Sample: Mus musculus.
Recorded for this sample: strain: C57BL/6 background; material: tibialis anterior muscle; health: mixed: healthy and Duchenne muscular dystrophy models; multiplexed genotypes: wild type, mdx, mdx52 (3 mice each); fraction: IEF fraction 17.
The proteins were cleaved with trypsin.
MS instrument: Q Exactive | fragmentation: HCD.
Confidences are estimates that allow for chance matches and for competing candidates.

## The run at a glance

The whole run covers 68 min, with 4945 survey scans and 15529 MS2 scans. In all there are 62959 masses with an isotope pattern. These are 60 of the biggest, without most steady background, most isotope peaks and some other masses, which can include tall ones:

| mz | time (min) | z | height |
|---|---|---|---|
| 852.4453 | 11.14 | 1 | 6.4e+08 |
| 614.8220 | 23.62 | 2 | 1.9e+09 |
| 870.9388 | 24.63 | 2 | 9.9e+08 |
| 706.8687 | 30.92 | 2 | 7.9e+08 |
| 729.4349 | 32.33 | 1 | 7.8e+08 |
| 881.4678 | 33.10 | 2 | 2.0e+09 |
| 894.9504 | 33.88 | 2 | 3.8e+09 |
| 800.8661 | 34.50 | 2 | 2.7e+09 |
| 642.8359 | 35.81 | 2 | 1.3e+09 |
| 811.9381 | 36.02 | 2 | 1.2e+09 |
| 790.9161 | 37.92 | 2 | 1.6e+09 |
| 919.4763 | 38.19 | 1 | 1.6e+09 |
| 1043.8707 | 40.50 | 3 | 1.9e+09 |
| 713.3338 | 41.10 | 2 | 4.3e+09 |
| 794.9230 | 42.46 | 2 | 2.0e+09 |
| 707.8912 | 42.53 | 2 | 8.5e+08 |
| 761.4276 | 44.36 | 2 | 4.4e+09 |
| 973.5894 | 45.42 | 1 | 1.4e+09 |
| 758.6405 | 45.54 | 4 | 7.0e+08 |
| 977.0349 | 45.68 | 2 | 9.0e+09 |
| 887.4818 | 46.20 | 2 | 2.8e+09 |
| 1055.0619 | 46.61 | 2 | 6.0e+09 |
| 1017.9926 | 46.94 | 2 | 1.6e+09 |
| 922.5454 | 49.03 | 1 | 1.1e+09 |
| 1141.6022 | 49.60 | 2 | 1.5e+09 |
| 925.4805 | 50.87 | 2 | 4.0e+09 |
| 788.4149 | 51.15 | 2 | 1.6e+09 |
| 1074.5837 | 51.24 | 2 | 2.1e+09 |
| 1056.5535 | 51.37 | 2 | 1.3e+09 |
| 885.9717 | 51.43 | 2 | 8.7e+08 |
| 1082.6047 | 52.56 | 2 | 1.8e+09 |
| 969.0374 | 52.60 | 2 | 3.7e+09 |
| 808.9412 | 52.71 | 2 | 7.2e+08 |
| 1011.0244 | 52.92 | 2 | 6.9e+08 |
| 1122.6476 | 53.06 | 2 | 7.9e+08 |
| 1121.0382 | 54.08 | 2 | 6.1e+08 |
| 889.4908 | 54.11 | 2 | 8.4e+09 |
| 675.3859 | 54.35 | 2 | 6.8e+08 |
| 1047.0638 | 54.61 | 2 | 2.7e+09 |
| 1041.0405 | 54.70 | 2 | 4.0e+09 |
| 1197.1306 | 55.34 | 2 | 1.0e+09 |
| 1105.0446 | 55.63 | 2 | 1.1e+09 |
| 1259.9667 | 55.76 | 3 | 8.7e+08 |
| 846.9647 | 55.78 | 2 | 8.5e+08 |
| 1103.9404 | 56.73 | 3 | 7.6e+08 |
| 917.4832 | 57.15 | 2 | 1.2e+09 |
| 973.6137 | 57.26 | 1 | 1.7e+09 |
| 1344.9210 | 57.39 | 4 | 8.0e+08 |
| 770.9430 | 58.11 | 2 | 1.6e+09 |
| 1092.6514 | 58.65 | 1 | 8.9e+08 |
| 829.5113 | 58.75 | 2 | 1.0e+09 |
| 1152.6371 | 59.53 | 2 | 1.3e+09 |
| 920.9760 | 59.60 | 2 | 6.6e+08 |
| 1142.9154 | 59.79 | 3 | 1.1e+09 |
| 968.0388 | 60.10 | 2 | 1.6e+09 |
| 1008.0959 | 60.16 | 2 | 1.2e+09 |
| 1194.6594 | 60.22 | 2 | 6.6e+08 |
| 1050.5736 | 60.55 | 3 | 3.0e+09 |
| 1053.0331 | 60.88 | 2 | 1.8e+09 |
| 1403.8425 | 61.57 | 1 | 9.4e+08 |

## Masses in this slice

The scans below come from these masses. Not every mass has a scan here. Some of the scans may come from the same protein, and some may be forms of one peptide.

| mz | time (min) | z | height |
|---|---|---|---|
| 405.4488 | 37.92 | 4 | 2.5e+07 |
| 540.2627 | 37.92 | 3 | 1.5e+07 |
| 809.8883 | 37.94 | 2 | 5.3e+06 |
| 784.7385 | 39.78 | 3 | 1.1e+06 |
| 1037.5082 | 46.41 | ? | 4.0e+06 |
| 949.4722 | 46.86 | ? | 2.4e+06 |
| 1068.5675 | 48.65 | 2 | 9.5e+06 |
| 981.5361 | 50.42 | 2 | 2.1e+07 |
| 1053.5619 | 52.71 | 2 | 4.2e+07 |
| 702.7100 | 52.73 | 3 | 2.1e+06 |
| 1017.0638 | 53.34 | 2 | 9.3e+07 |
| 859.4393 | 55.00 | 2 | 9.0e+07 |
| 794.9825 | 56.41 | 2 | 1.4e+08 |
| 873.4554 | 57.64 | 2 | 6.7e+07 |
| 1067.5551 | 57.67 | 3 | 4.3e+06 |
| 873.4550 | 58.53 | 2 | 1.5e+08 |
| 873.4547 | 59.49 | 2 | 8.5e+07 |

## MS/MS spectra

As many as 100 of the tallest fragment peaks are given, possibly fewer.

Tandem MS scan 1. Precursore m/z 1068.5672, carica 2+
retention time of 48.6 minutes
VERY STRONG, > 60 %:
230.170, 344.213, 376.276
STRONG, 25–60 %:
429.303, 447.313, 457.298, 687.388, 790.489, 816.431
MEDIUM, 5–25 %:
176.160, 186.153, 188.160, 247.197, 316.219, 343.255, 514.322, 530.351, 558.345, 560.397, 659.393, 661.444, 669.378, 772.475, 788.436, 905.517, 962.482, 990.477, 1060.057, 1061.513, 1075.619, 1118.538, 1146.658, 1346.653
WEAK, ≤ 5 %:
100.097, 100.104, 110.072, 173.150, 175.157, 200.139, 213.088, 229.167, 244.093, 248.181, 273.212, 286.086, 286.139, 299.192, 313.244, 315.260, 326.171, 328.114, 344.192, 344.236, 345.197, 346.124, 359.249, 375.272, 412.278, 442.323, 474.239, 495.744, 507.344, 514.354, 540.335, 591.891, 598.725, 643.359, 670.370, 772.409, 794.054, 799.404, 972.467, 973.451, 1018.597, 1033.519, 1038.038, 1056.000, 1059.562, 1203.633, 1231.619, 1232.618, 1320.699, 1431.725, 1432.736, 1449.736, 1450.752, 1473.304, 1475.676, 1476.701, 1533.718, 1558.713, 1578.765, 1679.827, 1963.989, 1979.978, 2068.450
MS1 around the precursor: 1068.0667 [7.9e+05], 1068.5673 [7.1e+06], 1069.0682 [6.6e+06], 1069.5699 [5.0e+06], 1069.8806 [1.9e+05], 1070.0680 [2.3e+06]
Matches: unidentified

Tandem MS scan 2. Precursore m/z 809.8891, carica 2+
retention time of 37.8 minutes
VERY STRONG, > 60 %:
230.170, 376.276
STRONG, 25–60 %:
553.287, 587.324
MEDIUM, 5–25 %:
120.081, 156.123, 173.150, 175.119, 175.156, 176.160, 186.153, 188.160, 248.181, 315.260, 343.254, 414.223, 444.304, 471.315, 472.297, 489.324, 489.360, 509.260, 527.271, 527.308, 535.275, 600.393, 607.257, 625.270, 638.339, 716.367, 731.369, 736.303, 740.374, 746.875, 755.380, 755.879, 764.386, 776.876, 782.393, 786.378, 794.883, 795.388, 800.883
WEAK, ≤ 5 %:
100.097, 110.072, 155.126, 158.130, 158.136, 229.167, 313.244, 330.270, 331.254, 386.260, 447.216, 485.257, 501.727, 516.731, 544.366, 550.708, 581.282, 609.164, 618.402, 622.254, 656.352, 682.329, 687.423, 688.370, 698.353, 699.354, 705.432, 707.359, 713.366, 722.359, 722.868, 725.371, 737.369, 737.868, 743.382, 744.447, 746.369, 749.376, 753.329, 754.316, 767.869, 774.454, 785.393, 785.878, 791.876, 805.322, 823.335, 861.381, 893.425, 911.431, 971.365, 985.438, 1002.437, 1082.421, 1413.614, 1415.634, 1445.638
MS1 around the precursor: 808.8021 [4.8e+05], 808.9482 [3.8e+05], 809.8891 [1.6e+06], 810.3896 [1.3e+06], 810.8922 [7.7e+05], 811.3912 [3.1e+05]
Matches:
1) [+229.1629]-LEDEC[+57.0215]SELK[+229.1629] and a calcium ion in place of two protons (+37.947 Da), position not fixed by the fragments (confidence 0.90)
Source protein: Myosin-4 (Myh4, Q5SX39) (or a close relative)
Annotated peaks:
  230.170 tag ion
  315.260 a1
  343.254 b1
  376.276 y1
  444.304 a2
  472.297 b2
  489.360 y2
  516.731 y6++
  587.324 b3
  638.339 y3-H2O
  656.352 y3
  688.370 a4
  698.353 b4-H2O
  716.367 b4
  725.371 y4-H2O
  743.382 y4
  800.883 prec-H2O++

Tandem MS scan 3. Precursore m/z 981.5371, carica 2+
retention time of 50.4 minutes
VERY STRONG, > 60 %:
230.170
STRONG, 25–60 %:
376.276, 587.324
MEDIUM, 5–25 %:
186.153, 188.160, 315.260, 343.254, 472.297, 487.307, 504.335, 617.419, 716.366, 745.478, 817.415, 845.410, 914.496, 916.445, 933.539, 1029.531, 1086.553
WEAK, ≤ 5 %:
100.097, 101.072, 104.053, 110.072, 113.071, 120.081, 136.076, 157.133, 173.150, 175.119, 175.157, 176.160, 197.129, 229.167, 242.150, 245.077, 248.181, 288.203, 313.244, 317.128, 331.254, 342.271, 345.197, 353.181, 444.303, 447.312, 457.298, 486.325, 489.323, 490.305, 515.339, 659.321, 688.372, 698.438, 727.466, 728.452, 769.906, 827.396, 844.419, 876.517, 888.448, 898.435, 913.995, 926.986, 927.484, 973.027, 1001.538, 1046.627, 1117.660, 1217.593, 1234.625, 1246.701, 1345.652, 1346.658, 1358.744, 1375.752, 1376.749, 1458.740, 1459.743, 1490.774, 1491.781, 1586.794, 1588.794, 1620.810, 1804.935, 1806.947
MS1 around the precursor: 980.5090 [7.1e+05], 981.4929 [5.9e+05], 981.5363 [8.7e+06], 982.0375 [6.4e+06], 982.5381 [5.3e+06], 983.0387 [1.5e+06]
Matches:
1) [+229.1629]-IEDEQ[+0.9840]ALGMQLQK[+229.1629] (confidence 0.99)
Source protein: Myosin-4 (Myh4, Q5SX39) (or a close relative)
Annotated peaks:
  101.072 immonium Q
  104.053 immonium M
  230.170 tag ion
  242.150 internal QL
  245.077 internal ED
  315.260 a1
  317.128 internal GMQ
  343.254 b1
  376.276 y1
  444.303 a2
  472.297 b2
  486.325 y2-H2O
  487.307 y2-NH3
  504.335 y2
  587.324 b3
  617.419 y3
  688.372 y10++
  716.366 b4
  727.466 y4-H2O
  728.452 y4-NH3
  745.478 y4
  817.415 a5
  827.396 b5-H2O
  845.410 b5
  876.517 y5
  888.448 a6
  898.435 b6-H2O
  916.445 b6
  933.539 y6
  973.027 prec-NH3++
  1001.538 a7
  1029.531 b7
  1046.627 y7
  1086.553 b8
  1117.660 y8
  1217.593 b9
  1246.701 y9
  1345.652 b10
  1346.658 b10 M+1
  1375.752 y10
  1376.749 y10 M+1
  1458.740 b11
  1459.743 b11 M+1
  1490.774 y11
  1491.781 y11 M+1
  1586.794 b12

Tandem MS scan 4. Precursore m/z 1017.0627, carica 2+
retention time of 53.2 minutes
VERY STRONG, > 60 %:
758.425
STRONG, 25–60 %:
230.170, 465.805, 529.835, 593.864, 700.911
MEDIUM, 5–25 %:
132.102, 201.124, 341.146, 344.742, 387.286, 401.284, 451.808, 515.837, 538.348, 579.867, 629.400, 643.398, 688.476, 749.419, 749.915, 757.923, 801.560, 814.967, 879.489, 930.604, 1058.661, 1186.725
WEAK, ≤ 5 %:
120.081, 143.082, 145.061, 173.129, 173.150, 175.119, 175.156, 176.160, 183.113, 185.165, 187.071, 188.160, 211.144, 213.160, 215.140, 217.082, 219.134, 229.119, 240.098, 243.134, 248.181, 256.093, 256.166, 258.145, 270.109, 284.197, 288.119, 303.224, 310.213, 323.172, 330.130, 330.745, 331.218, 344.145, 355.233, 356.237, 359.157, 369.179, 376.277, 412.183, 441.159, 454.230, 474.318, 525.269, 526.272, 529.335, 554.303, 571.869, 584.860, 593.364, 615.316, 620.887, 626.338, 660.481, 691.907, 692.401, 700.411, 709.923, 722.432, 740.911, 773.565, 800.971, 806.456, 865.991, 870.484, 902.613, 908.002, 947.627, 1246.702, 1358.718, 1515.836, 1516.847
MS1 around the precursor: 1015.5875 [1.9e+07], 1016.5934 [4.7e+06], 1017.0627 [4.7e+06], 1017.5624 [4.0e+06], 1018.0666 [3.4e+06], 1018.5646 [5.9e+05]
Matches:
1) [+229.1629]-TK[+229.1629]LEQQVDDLEGSL (confidence 0.99)
Source protein: Myosin-4 (Myh4, Q5SX39) (or a close relative)
Annotated peaks:
  132.102 y1
  145.061 internal GS
  187.071 internal EG
  201.124 y2-H2O
  215.140 internal LE-CO
  219.134 y2
  229.119 internal DL
  230.170 tag ion
  243.134 internal LE
  258.145 y3-H2O
  303.224 a1
  330.130 internal VDD
  331.218 b1
  344.145 internal DDL
  643.398 b7++
  660.481 a2
  688.476 b2
  691.907 b8-H2O++
  692.401 b8-NH3++
  700.911 b8++
  749.419 b9-H2O++
  749.915 b9-NH3++
  758.425 b9++
  773.565 a3
  801.560 b3
  806.456 b10-NH3++
  814.967 b10++
  870.484 b11-H2O++
  879.489 b11++
  902.613 a4
  908.002 b12++
  930.604 b4
  1058.661 b5
  1186.725 b6
  1515.836 b9
  1516.847 b9 M+1

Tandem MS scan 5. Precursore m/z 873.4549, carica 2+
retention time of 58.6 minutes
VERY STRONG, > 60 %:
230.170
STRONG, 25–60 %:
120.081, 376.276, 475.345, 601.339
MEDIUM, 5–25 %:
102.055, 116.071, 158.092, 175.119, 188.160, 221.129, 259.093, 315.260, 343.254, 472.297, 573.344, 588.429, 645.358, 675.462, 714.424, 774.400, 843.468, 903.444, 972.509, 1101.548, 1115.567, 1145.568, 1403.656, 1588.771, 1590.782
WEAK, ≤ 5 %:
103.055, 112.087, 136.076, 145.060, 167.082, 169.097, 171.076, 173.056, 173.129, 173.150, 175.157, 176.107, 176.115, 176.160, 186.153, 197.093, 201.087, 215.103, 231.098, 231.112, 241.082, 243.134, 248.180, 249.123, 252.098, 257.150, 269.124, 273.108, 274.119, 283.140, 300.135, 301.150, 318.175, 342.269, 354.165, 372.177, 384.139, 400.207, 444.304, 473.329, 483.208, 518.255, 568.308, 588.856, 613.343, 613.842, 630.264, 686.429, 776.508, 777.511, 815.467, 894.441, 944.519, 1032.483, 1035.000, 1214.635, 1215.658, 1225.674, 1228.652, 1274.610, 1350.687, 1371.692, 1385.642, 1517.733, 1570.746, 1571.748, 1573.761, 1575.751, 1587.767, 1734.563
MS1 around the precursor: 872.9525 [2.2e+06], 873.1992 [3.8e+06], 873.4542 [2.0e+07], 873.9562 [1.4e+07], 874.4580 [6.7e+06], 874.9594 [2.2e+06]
Matches:
1) [+229.1629]-IEELEEEIE[+14.0157]AE[+14.0157]R (confidence 0.30)
2) [+229.1629]-IEELEEELE[+14.0157]AE[+14.0157]R (confidence 0.30)
3) [+229.1629]-IEELEEE[+14.0157]IEAE[+14.0157]R (confidence 0.15)
Source protein: Myosin-4 (Myh4, Q5SX39) (or a close relative), if the peptide is right
Annotated peaks (best match):
  102.055 immonium E
  112.087 immonium R-NH3
  158.092 y1-NH3
  175.119 y1
  230.170 tag ion
  301.150 y2-NH3
  315.260 a1
  318.175 y2
  343.254 b1
  354.165 internal EEL-H2O
  372.177 internal EEL
  444.304 a2
  472.297 b2
  573.344 a3
  601.339 b3
  645.358 y5
  686.429 a4
  714.424 b4
  774.400 y6
  815.467 a5
  843.468 b5
  903.444 y7
  944.519 a6
  972.509 b6
  1032.483 y8
  1101.548 b7
  1145.568 y9
  1214.635 b8
  1274.610 y10
  1385.642 y11-H2O
  1403.656 y11

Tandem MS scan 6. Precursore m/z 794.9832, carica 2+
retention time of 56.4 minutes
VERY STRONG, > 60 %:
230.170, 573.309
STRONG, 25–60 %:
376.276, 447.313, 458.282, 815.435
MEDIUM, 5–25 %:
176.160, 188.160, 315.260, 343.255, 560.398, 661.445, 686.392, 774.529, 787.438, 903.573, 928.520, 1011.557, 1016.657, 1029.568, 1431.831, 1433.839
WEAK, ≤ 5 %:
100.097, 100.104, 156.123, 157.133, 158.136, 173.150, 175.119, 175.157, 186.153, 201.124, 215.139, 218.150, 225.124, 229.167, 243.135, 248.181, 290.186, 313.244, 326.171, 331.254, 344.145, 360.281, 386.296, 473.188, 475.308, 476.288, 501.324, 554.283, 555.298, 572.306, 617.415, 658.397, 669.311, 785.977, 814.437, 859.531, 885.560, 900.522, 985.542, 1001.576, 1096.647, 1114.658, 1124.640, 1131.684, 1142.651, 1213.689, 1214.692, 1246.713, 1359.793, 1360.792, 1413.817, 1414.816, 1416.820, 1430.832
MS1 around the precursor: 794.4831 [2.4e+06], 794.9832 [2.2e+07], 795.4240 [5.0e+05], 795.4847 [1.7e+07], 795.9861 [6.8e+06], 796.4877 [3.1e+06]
Matches:
1) [+229.1629]-IDDLELTLAK[+229.1629] (confidence 0.99)
Source protein: Myosin-4 (Myh4, Q5SX39) (or a close relative)
Annotated peaks:
  215.139 internal LT
  225.124 internal LE-H2O
  230.170 tag ion
  243.135 internal LE
  315.260 a1
  343.255 b1
  344.145 internal DDL
  376.276 y1
  447.313 y2
  458.282 b2
  473.188 internal DDLE
  555.298 b3-H2O
  560.398 y3
  573.309 b3
  658.397 a4
  661.445 y4
  686.392 b4
  774.529 y5
  785.977 prec-H2O++
  787.438 a5
  815.435 b5
  885.560 y6-H2O
  900.522 a6
  903.573 y6
  928.520 b6
  1001.576 a7
  1011.557 b7-H2O
  1016.657 y7
  1029.568 b7
  1114.658 y8-NH3
  1124.640 b8-H2O
  1131.684 y8
  1142.651 b8
  1213.689 b9
  1214.692 b9 M+1
  1246.713 y9

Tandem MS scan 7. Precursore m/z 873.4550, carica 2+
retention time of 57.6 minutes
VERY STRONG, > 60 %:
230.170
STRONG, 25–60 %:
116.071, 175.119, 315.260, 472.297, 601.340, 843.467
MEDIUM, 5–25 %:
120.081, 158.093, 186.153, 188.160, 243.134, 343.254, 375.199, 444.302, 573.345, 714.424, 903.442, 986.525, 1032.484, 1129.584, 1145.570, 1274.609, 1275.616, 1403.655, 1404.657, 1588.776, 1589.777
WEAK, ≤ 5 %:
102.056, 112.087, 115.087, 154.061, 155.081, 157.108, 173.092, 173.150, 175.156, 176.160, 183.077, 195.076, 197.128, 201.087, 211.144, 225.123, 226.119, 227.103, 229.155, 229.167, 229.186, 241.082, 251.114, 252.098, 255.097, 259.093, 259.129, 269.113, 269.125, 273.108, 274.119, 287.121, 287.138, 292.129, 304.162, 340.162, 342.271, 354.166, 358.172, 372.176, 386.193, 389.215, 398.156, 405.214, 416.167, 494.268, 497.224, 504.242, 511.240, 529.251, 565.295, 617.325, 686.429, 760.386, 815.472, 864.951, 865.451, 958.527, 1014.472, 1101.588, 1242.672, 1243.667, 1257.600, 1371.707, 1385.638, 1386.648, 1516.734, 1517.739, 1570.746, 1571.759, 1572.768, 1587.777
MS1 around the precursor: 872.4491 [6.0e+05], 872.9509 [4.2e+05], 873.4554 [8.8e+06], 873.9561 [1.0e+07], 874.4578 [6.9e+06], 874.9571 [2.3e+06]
Matches:
1) [+229.1629]-IEELEE[+14.0157]E[+14.0157]IEAER (confidence 0.45)
2) [+229.1629]-IEELEE[+14.0157]E[+14.0157]LEAER (confidence 0.45)
These differ only by I and L, which have the same mass.
Source protein: Myosin-4 (Myh4, Q5SX39) (or a close relative)
Annotated peaks (best match):
  102.056 immonium E
  112.087 immonium R-NH3
  157.108 y1-H2O
  158.093 y1-NH3
  173.092 internal EA-CO
  175.119 y1
  183.077 internal EA-H2O
  201.087 internal EA
  225.123 internal EL-H2O
  230.170 tag ion
  241.082 internal EE-H2O
  243.134 internal EL
  255.097 internal EE[+14.0157]-H2O
  259.093 internal EE
  259.129 internal E[+14.0157]E[+14.0157]-CO
  269.113 internal E[+14.0157]E[+14.0157]-H2O
  273.108 internal EE[+14.0157]
  287.121 internal E[+14.0157]E[+14.0157]
  287.138 y2-NH3
  304.162 y2
  315.260 a1
  343.254 b1
  354.166 internal EEL-H2O
  358.172 y3-NH3
  372.176 internal EEL
  375.199 y3
  386.193 internal LEE[+14.0157]
  398.156 internal EE[+14.0157]E[+14.0157]-H2O
  416.167 internal EE[+14.0157]E[+14.0157]
  444.302 a2
  472.297 b2
  504.242 y4
  529.251 internal LEE[+14.0157]E[+14.0157]
  573.345 a3
  601.340 b3
  617.325 y5
  686.429 a4
  714.424 b4
  760.386 y6
  815.472 a5
  843.467 b5
  903.442 y7
  958.527 a6
  986.525 b6
  1014.472 y8-H2O
  1032.484 y8
  1101.588 a7
  1129.584 b7
  1145.570 y9
  1242.672 b8
  1243.667 b8 M+1
  1274.609 y10
  1275.616 y10 M+1
  1371.707 b9
  1385.638 y11-H2O
  1386.648 y11-H2O M+1
  1403.655 y11
  1404.657 y11 M+1

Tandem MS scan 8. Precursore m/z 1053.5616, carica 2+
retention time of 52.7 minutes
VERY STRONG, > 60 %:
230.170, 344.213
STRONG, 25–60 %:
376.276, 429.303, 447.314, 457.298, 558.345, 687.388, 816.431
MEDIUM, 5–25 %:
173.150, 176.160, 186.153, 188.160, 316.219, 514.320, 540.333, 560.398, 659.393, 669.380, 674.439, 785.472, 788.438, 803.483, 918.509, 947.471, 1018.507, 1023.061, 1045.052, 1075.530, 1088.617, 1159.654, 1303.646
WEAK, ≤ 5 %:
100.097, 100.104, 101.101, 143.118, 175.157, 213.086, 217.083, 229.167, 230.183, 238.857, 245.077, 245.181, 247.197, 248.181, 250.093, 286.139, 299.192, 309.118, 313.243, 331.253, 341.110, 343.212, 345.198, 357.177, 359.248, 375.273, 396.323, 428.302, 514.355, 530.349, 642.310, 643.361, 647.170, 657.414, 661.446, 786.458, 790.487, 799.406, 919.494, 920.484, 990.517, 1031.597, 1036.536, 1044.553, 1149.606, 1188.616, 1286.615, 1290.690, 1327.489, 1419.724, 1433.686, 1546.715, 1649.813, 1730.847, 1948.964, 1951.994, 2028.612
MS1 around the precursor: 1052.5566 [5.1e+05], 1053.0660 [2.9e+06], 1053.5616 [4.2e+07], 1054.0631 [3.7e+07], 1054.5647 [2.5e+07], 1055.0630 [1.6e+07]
Matches:
1) [+229.1629]-NLTEEMAGLDENIAK[+229.1629] (confidence 0.99)
Source protein: Myosin-4 (Myh4, Q5SX39) (or a close relative)
Annotated peaks:
  217.083 internal DE-CO
  230.170 tag ion
  245.077 internal DE
  286.139 internal GLD
  316.219 a1
  344.213 b1
  357.177 internal ENI
  359.248 y1-NH3
  376.276 y1
  429.303 a2
  447.314 y2
  457.298 b2
  530.349 a3
  540.333 b3-H2O
  558.345 b3
  560.398 y3
  657.414 y4-NH3
  659.393 a4
  669.380 b4-H2O
  674.439 y4
  687.388 b4
  785.472 y5-H2O
  786.458 y5-NH3
  788.438 a5
  799.406 b5-NH3
  803.483 y5
  816.431 b5
  918.509 y6
  947.471 b6
  990.517 a7
  1018.507 b7
  1031.597 y7
  1044.553 prec-H2O++
  1045.052 prec-NH3++
  1075.530 b8
  1088.617 y8
  1159.654 y9
  1188.616 b9
  1286.615 b10-NH3
  1290.690 y10
  1303.646 b10
  1419.724 y11
  1546.715 b12
  1649.813 y13
  1730.847 b14

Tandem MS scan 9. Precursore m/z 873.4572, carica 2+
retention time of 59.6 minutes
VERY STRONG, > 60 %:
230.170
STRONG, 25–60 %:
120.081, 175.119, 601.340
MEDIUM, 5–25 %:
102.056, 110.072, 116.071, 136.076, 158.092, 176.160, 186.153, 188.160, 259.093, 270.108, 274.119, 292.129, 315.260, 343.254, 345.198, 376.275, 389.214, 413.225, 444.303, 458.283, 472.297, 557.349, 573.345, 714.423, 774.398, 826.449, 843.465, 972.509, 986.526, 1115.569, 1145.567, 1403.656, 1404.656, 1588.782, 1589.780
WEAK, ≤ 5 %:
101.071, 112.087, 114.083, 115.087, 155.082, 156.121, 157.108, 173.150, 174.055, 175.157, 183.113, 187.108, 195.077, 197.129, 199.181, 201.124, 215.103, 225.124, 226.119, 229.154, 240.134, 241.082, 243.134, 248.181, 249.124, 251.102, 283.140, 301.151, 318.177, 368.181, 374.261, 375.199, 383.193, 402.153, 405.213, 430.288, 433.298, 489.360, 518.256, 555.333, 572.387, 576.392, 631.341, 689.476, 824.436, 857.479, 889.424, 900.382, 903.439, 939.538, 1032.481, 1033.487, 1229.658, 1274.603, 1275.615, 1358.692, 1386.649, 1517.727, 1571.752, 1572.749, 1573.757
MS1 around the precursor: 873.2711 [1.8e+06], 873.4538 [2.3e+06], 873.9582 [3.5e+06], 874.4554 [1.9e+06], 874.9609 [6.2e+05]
Matches:
1) [+229.1629]-IEELEEE[+14.0157]IEAE[+14.0157]R (confidence 0.45)
2) [+229.1629]-IEELEEE[+14.0157]LEAE[+14.0157]R (confidence 0.45)
These differ only by I and L, which have the same mass.
Source protein: Myosin-4 (Myh4, Q5SX39) (or a close relative)
Annotated peaks (best match):
  102.056 immonium E
  112.087 immonium R-NH3
  157.108 y1-H2O
  158.092 y1-NH3
  175.119 y1
  230.170 tag ion
  301.151 y2-NH3
  315.260 a1
  318.177 y2
  343.254 b1
  389.214 y3
  402.153 internal EEE[+14.0157]
  444.303 a2
  472.297 b2
  518.256 y4
  573.345 a3
  601.340 b3
  631.341 y5
  714.423 b4
  774.398 y6
  843.465 b5
  903.439 y7
  972.509 b6
  1032.481 y8
  1115.569 b7
  1145.567 y9
  1274.603 y10
  1403.656 y11
  1404.656 y11 M+1

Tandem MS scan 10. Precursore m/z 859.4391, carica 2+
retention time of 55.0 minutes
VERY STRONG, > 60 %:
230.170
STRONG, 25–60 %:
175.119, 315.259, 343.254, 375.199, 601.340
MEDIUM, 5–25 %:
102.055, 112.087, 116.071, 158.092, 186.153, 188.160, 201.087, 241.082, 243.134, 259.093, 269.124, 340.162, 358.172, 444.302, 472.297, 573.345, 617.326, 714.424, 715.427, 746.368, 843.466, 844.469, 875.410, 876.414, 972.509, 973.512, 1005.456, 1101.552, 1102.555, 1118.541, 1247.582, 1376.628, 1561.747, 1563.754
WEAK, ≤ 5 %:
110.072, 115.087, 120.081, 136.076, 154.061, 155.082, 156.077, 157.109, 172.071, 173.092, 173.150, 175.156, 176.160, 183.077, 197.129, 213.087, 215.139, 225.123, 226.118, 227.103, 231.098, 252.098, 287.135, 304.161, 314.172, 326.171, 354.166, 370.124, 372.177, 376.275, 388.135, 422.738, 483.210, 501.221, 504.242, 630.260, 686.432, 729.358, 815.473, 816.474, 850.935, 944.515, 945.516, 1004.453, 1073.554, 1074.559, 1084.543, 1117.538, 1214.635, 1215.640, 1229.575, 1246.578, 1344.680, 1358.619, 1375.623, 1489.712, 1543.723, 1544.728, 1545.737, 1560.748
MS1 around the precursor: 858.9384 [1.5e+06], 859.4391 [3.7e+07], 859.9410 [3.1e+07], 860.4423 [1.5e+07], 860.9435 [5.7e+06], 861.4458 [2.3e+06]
Matches:
1) [+229.1629]-IEELEEEIEAER (confidence 0.50)
2) [+229.1629]-IEELEEELEAER (confidence 0.50)
These differ only by I and L, which have the same mass.
Source protein: Myosin-4 (Myh4, Q5SX39) (or a close relative)
Annotated peaks (best match):
  102.055 immonium E
  112.087 immonium R-NH3
  157.109 y1-H2O
  158.092 y1-NH3
  173.092 internal EA-CO
  175.119 y1
  183.077 internal EA-H2O
  201.087 internal EA
  215.139 internal EL-CO
  225.123 internal EL-H2O
  230.170 tag ion
  231.098 internal EE-CO
  241.082 internal EE-H2O
  243.134 internal EL
  259.093 internal EE
  287.135 y2-NH3
  304.161 y2
  314.172 internal IEA
  315.259 a1
  343.254 b1
  354.166 internal EEL-H2O
  358.172 y3-NH3
  370.124 internal EEE-H2O
  372.177 internal EEL
  375.199 y3
  388.135 internal EEE
  444.302 a2
  472.297 b2
  501.221 internal EELE
  504.242 y4
  573.345 a3
  601.340 b3
  617.326 y5
  686.432 a4
  714.424 b4
  746.368 y6
  815.473 a5
  843.466 b5
  875.410 y7
  944.515 a6
  945.516 a6 M+1
  972.509 b6
  1004.453 y8
  1073.554 a7
  1101.552 b7
  1117.538 y9
  1214.635 b8
  1246.578 y10
  1375.623 y11

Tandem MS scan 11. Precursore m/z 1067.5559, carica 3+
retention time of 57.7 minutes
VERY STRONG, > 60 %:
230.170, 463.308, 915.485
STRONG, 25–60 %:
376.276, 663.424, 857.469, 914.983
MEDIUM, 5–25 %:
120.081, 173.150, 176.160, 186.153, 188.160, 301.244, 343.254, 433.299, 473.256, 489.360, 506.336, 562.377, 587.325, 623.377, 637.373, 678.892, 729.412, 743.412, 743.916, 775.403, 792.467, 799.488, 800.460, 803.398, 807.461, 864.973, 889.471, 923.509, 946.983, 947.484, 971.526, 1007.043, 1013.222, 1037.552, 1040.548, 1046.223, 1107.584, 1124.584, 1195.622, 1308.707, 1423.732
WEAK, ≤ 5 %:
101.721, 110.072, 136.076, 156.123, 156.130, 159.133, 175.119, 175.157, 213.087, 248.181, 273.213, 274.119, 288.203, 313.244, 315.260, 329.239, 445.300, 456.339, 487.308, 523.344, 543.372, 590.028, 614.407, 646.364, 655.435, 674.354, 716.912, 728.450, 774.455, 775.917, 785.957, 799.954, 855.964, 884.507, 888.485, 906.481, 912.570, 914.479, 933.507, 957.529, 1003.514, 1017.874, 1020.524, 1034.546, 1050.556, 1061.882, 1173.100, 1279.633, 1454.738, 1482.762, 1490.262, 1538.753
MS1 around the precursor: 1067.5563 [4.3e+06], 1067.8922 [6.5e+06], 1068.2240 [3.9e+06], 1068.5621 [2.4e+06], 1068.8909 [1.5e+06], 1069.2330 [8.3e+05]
Matches:
1) [+229.1629]-EK[+100.0160]SELK[+229.1629]M[+15.9949]EIDDLASNMETVSK[+229.1629] (confidence 0.90)
Source protein: Myosin-4 (Myh4, Q5SX39)
Annotated peaks:
  230.170 tag ion
  376.276 y1
  445.300 y2-H2O
  463.308 y2
  562.377 y3
  587.325 b2
  637.373 b6++
  646.364 a3
  663.424 y4
  674.354 b3
  774.455 y5-H2O
  775.403 a4
  792.467 y5
  803.398 b4
  889.471 b10++
  906.481 y6-NH3
  923.509 y6
  946.983 b11++
  947.484 b11++ M+1
  1020.524 y7-NH3
  1037.552 y7
  1046.223 prec-CH4SO+++
  1061.882 prec-NH3+++
  1124.584 y8
  1195.622 y9
  1308.707 y10
  1423.732 y11
  1538.753 y12

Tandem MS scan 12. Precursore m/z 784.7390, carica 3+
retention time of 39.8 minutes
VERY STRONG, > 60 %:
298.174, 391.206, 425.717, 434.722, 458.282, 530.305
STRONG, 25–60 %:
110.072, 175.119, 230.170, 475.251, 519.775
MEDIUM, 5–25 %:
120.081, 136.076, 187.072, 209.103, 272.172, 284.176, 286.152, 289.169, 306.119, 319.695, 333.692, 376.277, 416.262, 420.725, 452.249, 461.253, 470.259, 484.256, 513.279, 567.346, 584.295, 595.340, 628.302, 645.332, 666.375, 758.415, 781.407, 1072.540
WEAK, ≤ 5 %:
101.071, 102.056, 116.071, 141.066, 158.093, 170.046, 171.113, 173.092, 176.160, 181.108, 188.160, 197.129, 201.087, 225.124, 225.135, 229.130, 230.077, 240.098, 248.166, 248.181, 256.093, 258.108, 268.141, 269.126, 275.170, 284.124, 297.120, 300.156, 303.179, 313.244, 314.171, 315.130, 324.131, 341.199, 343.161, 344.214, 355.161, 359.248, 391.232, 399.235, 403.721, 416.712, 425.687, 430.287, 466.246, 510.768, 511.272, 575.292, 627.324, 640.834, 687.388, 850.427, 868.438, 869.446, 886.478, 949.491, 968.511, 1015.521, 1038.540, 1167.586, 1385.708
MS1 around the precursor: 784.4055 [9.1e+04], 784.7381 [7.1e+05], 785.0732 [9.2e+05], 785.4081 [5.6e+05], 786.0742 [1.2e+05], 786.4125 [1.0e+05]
Matches:
1) [+229.1629]-K[+100.0160]HADSVAELGEQIDNLQR (confidence 0.90)
Source protein: Myosin-4 (Myh4, Q5SX39) (or a close relative)
Annotated peaks:
  101.071 immonium Q
  102.056 immonium E
  110.072 immonium H
  158.093 y1-NH3
  171.113 internal VA
  173.092 internal AE-CO
  175.119 y1
  181.108 internal HA-CO
  187.072 internal AD
  201.087 internal AE
  209.103 internal HA
  230.077 internal DN
  230.170 tag ion
  240.098 internal EQ-H2O
  258.108 internal EQ
  286.152 y2-NH3
  289.169 b2-H2O++
  297.120 internal GEQ-H2O
  298.174 b2++
  300.156 internal VAE
  303.179 y2
  314.171 internal AEL
  315.130 internal GEQ
  324.131 internal HAD
  333.692 b3++
  343.161 internal IDN
  391.206 b4++
  399.235 y3-NH3
  416.262 y3
  425.717 b5-H2O++
  430.287 a1
  434.722 b5++
  458.282 b1
  475.251 b6-H2O++
  484.256 b6++
  510.768 b7-H2O++
  513.279 y4-NH3
  519.775 b7++
  530.305 y4
  567.346 a2
  575.292 b8-H2O++
  584.295 b8++
  595.340 b2
  627.324 y5-H2O
  628.302 y5-NH3
  640.834 b9++
  645.332 y5
  666.375 b3
  758.415 y6
  781.407 b4
  850.427 b5-H2O
  868.438 b5
  869.446 y7-NH3
  886.478 y7
  949.491 b6-H2O
  1015.521 y8
  1038.540 b7
  1072.540 y9
  1167.586 b8
  1385.708 y12

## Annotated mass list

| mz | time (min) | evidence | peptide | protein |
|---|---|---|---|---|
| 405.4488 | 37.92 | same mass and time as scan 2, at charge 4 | [+229.1629]-LEDEC[+57.0215]SELK[+229.1629] and a calcium ion in place of two protons (+37.947 Da), position not fixed by the fragments | Myh4 (or a close relative) |
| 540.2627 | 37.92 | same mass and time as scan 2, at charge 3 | [+229.1629]-LEDEC[+57.0215]SELK[+229.1629], carrying a calcium ion in place of two protons (+37.947 Da) at an undetermined site | Myh4 (or a close relative) |
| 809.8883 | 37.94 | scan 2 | [+229.1629]-LEDEC[+57.0215]SELK[+229.1629] with a calcium ion in place of two protons (+37.947 Da); the site is not settled | Myh4 (or a close relative) |
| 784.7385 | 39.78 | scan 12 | [+229.1629]-K[+100.0160]HADSVAELGEQIDNLQR | Myh4 (or a close relative) |
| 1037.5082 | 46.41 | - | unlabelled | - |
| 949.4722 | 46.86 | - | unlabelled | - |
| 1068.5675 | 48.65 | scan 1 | unlabelled | - |
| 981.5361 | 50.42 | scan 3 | [+229.1629]-IEDEQ[+0.9840]ALGMQLQK[+229.1629] | Myh4 (or a close relative) |
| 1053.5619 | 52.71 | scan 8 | [+229.1629]-NLTEEMAGLDENIAK[+229.1629] | Myh4 (or a close relative) |
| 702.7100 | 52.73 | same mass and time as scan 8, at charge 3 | [+229.1629]-NLTEEMAGLDENIAK[+229.1629] | Myh4 (or a close relative) |
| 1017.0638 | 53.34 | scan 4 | [+229.1629]-TK[+229.1629]LEQQVDDLEGSL | Myh4 (or a close relative) |
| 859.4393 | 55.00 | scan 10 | [+229.1629]-IEELEEEIEAER (I or L uncertain) | Myh4 (or a close relative) |
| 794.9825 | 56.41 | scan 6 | [+229.1629]-IDDLELTLAK[+229.1629] | Myh4 (or a close relative) |
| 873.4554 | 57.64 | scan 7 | [+229.1629]-IEELEE[+14.0157]E[+14.0157]IEAER (I or L uncertain) | Myh4 (or a close relative) |
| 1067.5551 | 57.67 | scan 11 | [+229.1629]-EK[+100.0160]SELK[+229.1629]M[+15.9949]EIDDLASNMETVSK[+229.1629] | Myh4 |
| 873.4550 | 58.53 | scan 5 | [+229.1629]-IEELEEEIE[+14.0157]AE[+14.0157]R (only a guess) | Myh4 (or a close relative), if the peptide is right |
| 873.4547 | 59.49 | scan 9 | [+229.1629]-IEELEEE[+14.0157]IEAE[+14.0157]R (I or L uncertain) | Myh4 (or a close relative) |

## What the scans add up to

- Scans 2, 3, 4, 6, 7, 8, 9, 10, 11 and 12: 8 peptides of Myosin-4 (Myh4, Q5SX39). These scans cover residues 947-955, 958-967, 981-995, 1029-1042, 1098-1110, 1119-1130, 1199-1216 and 1224-1244 of its 1939 residues. 7 of the peptides could also come from a close relative. Scan 5 may belong here too.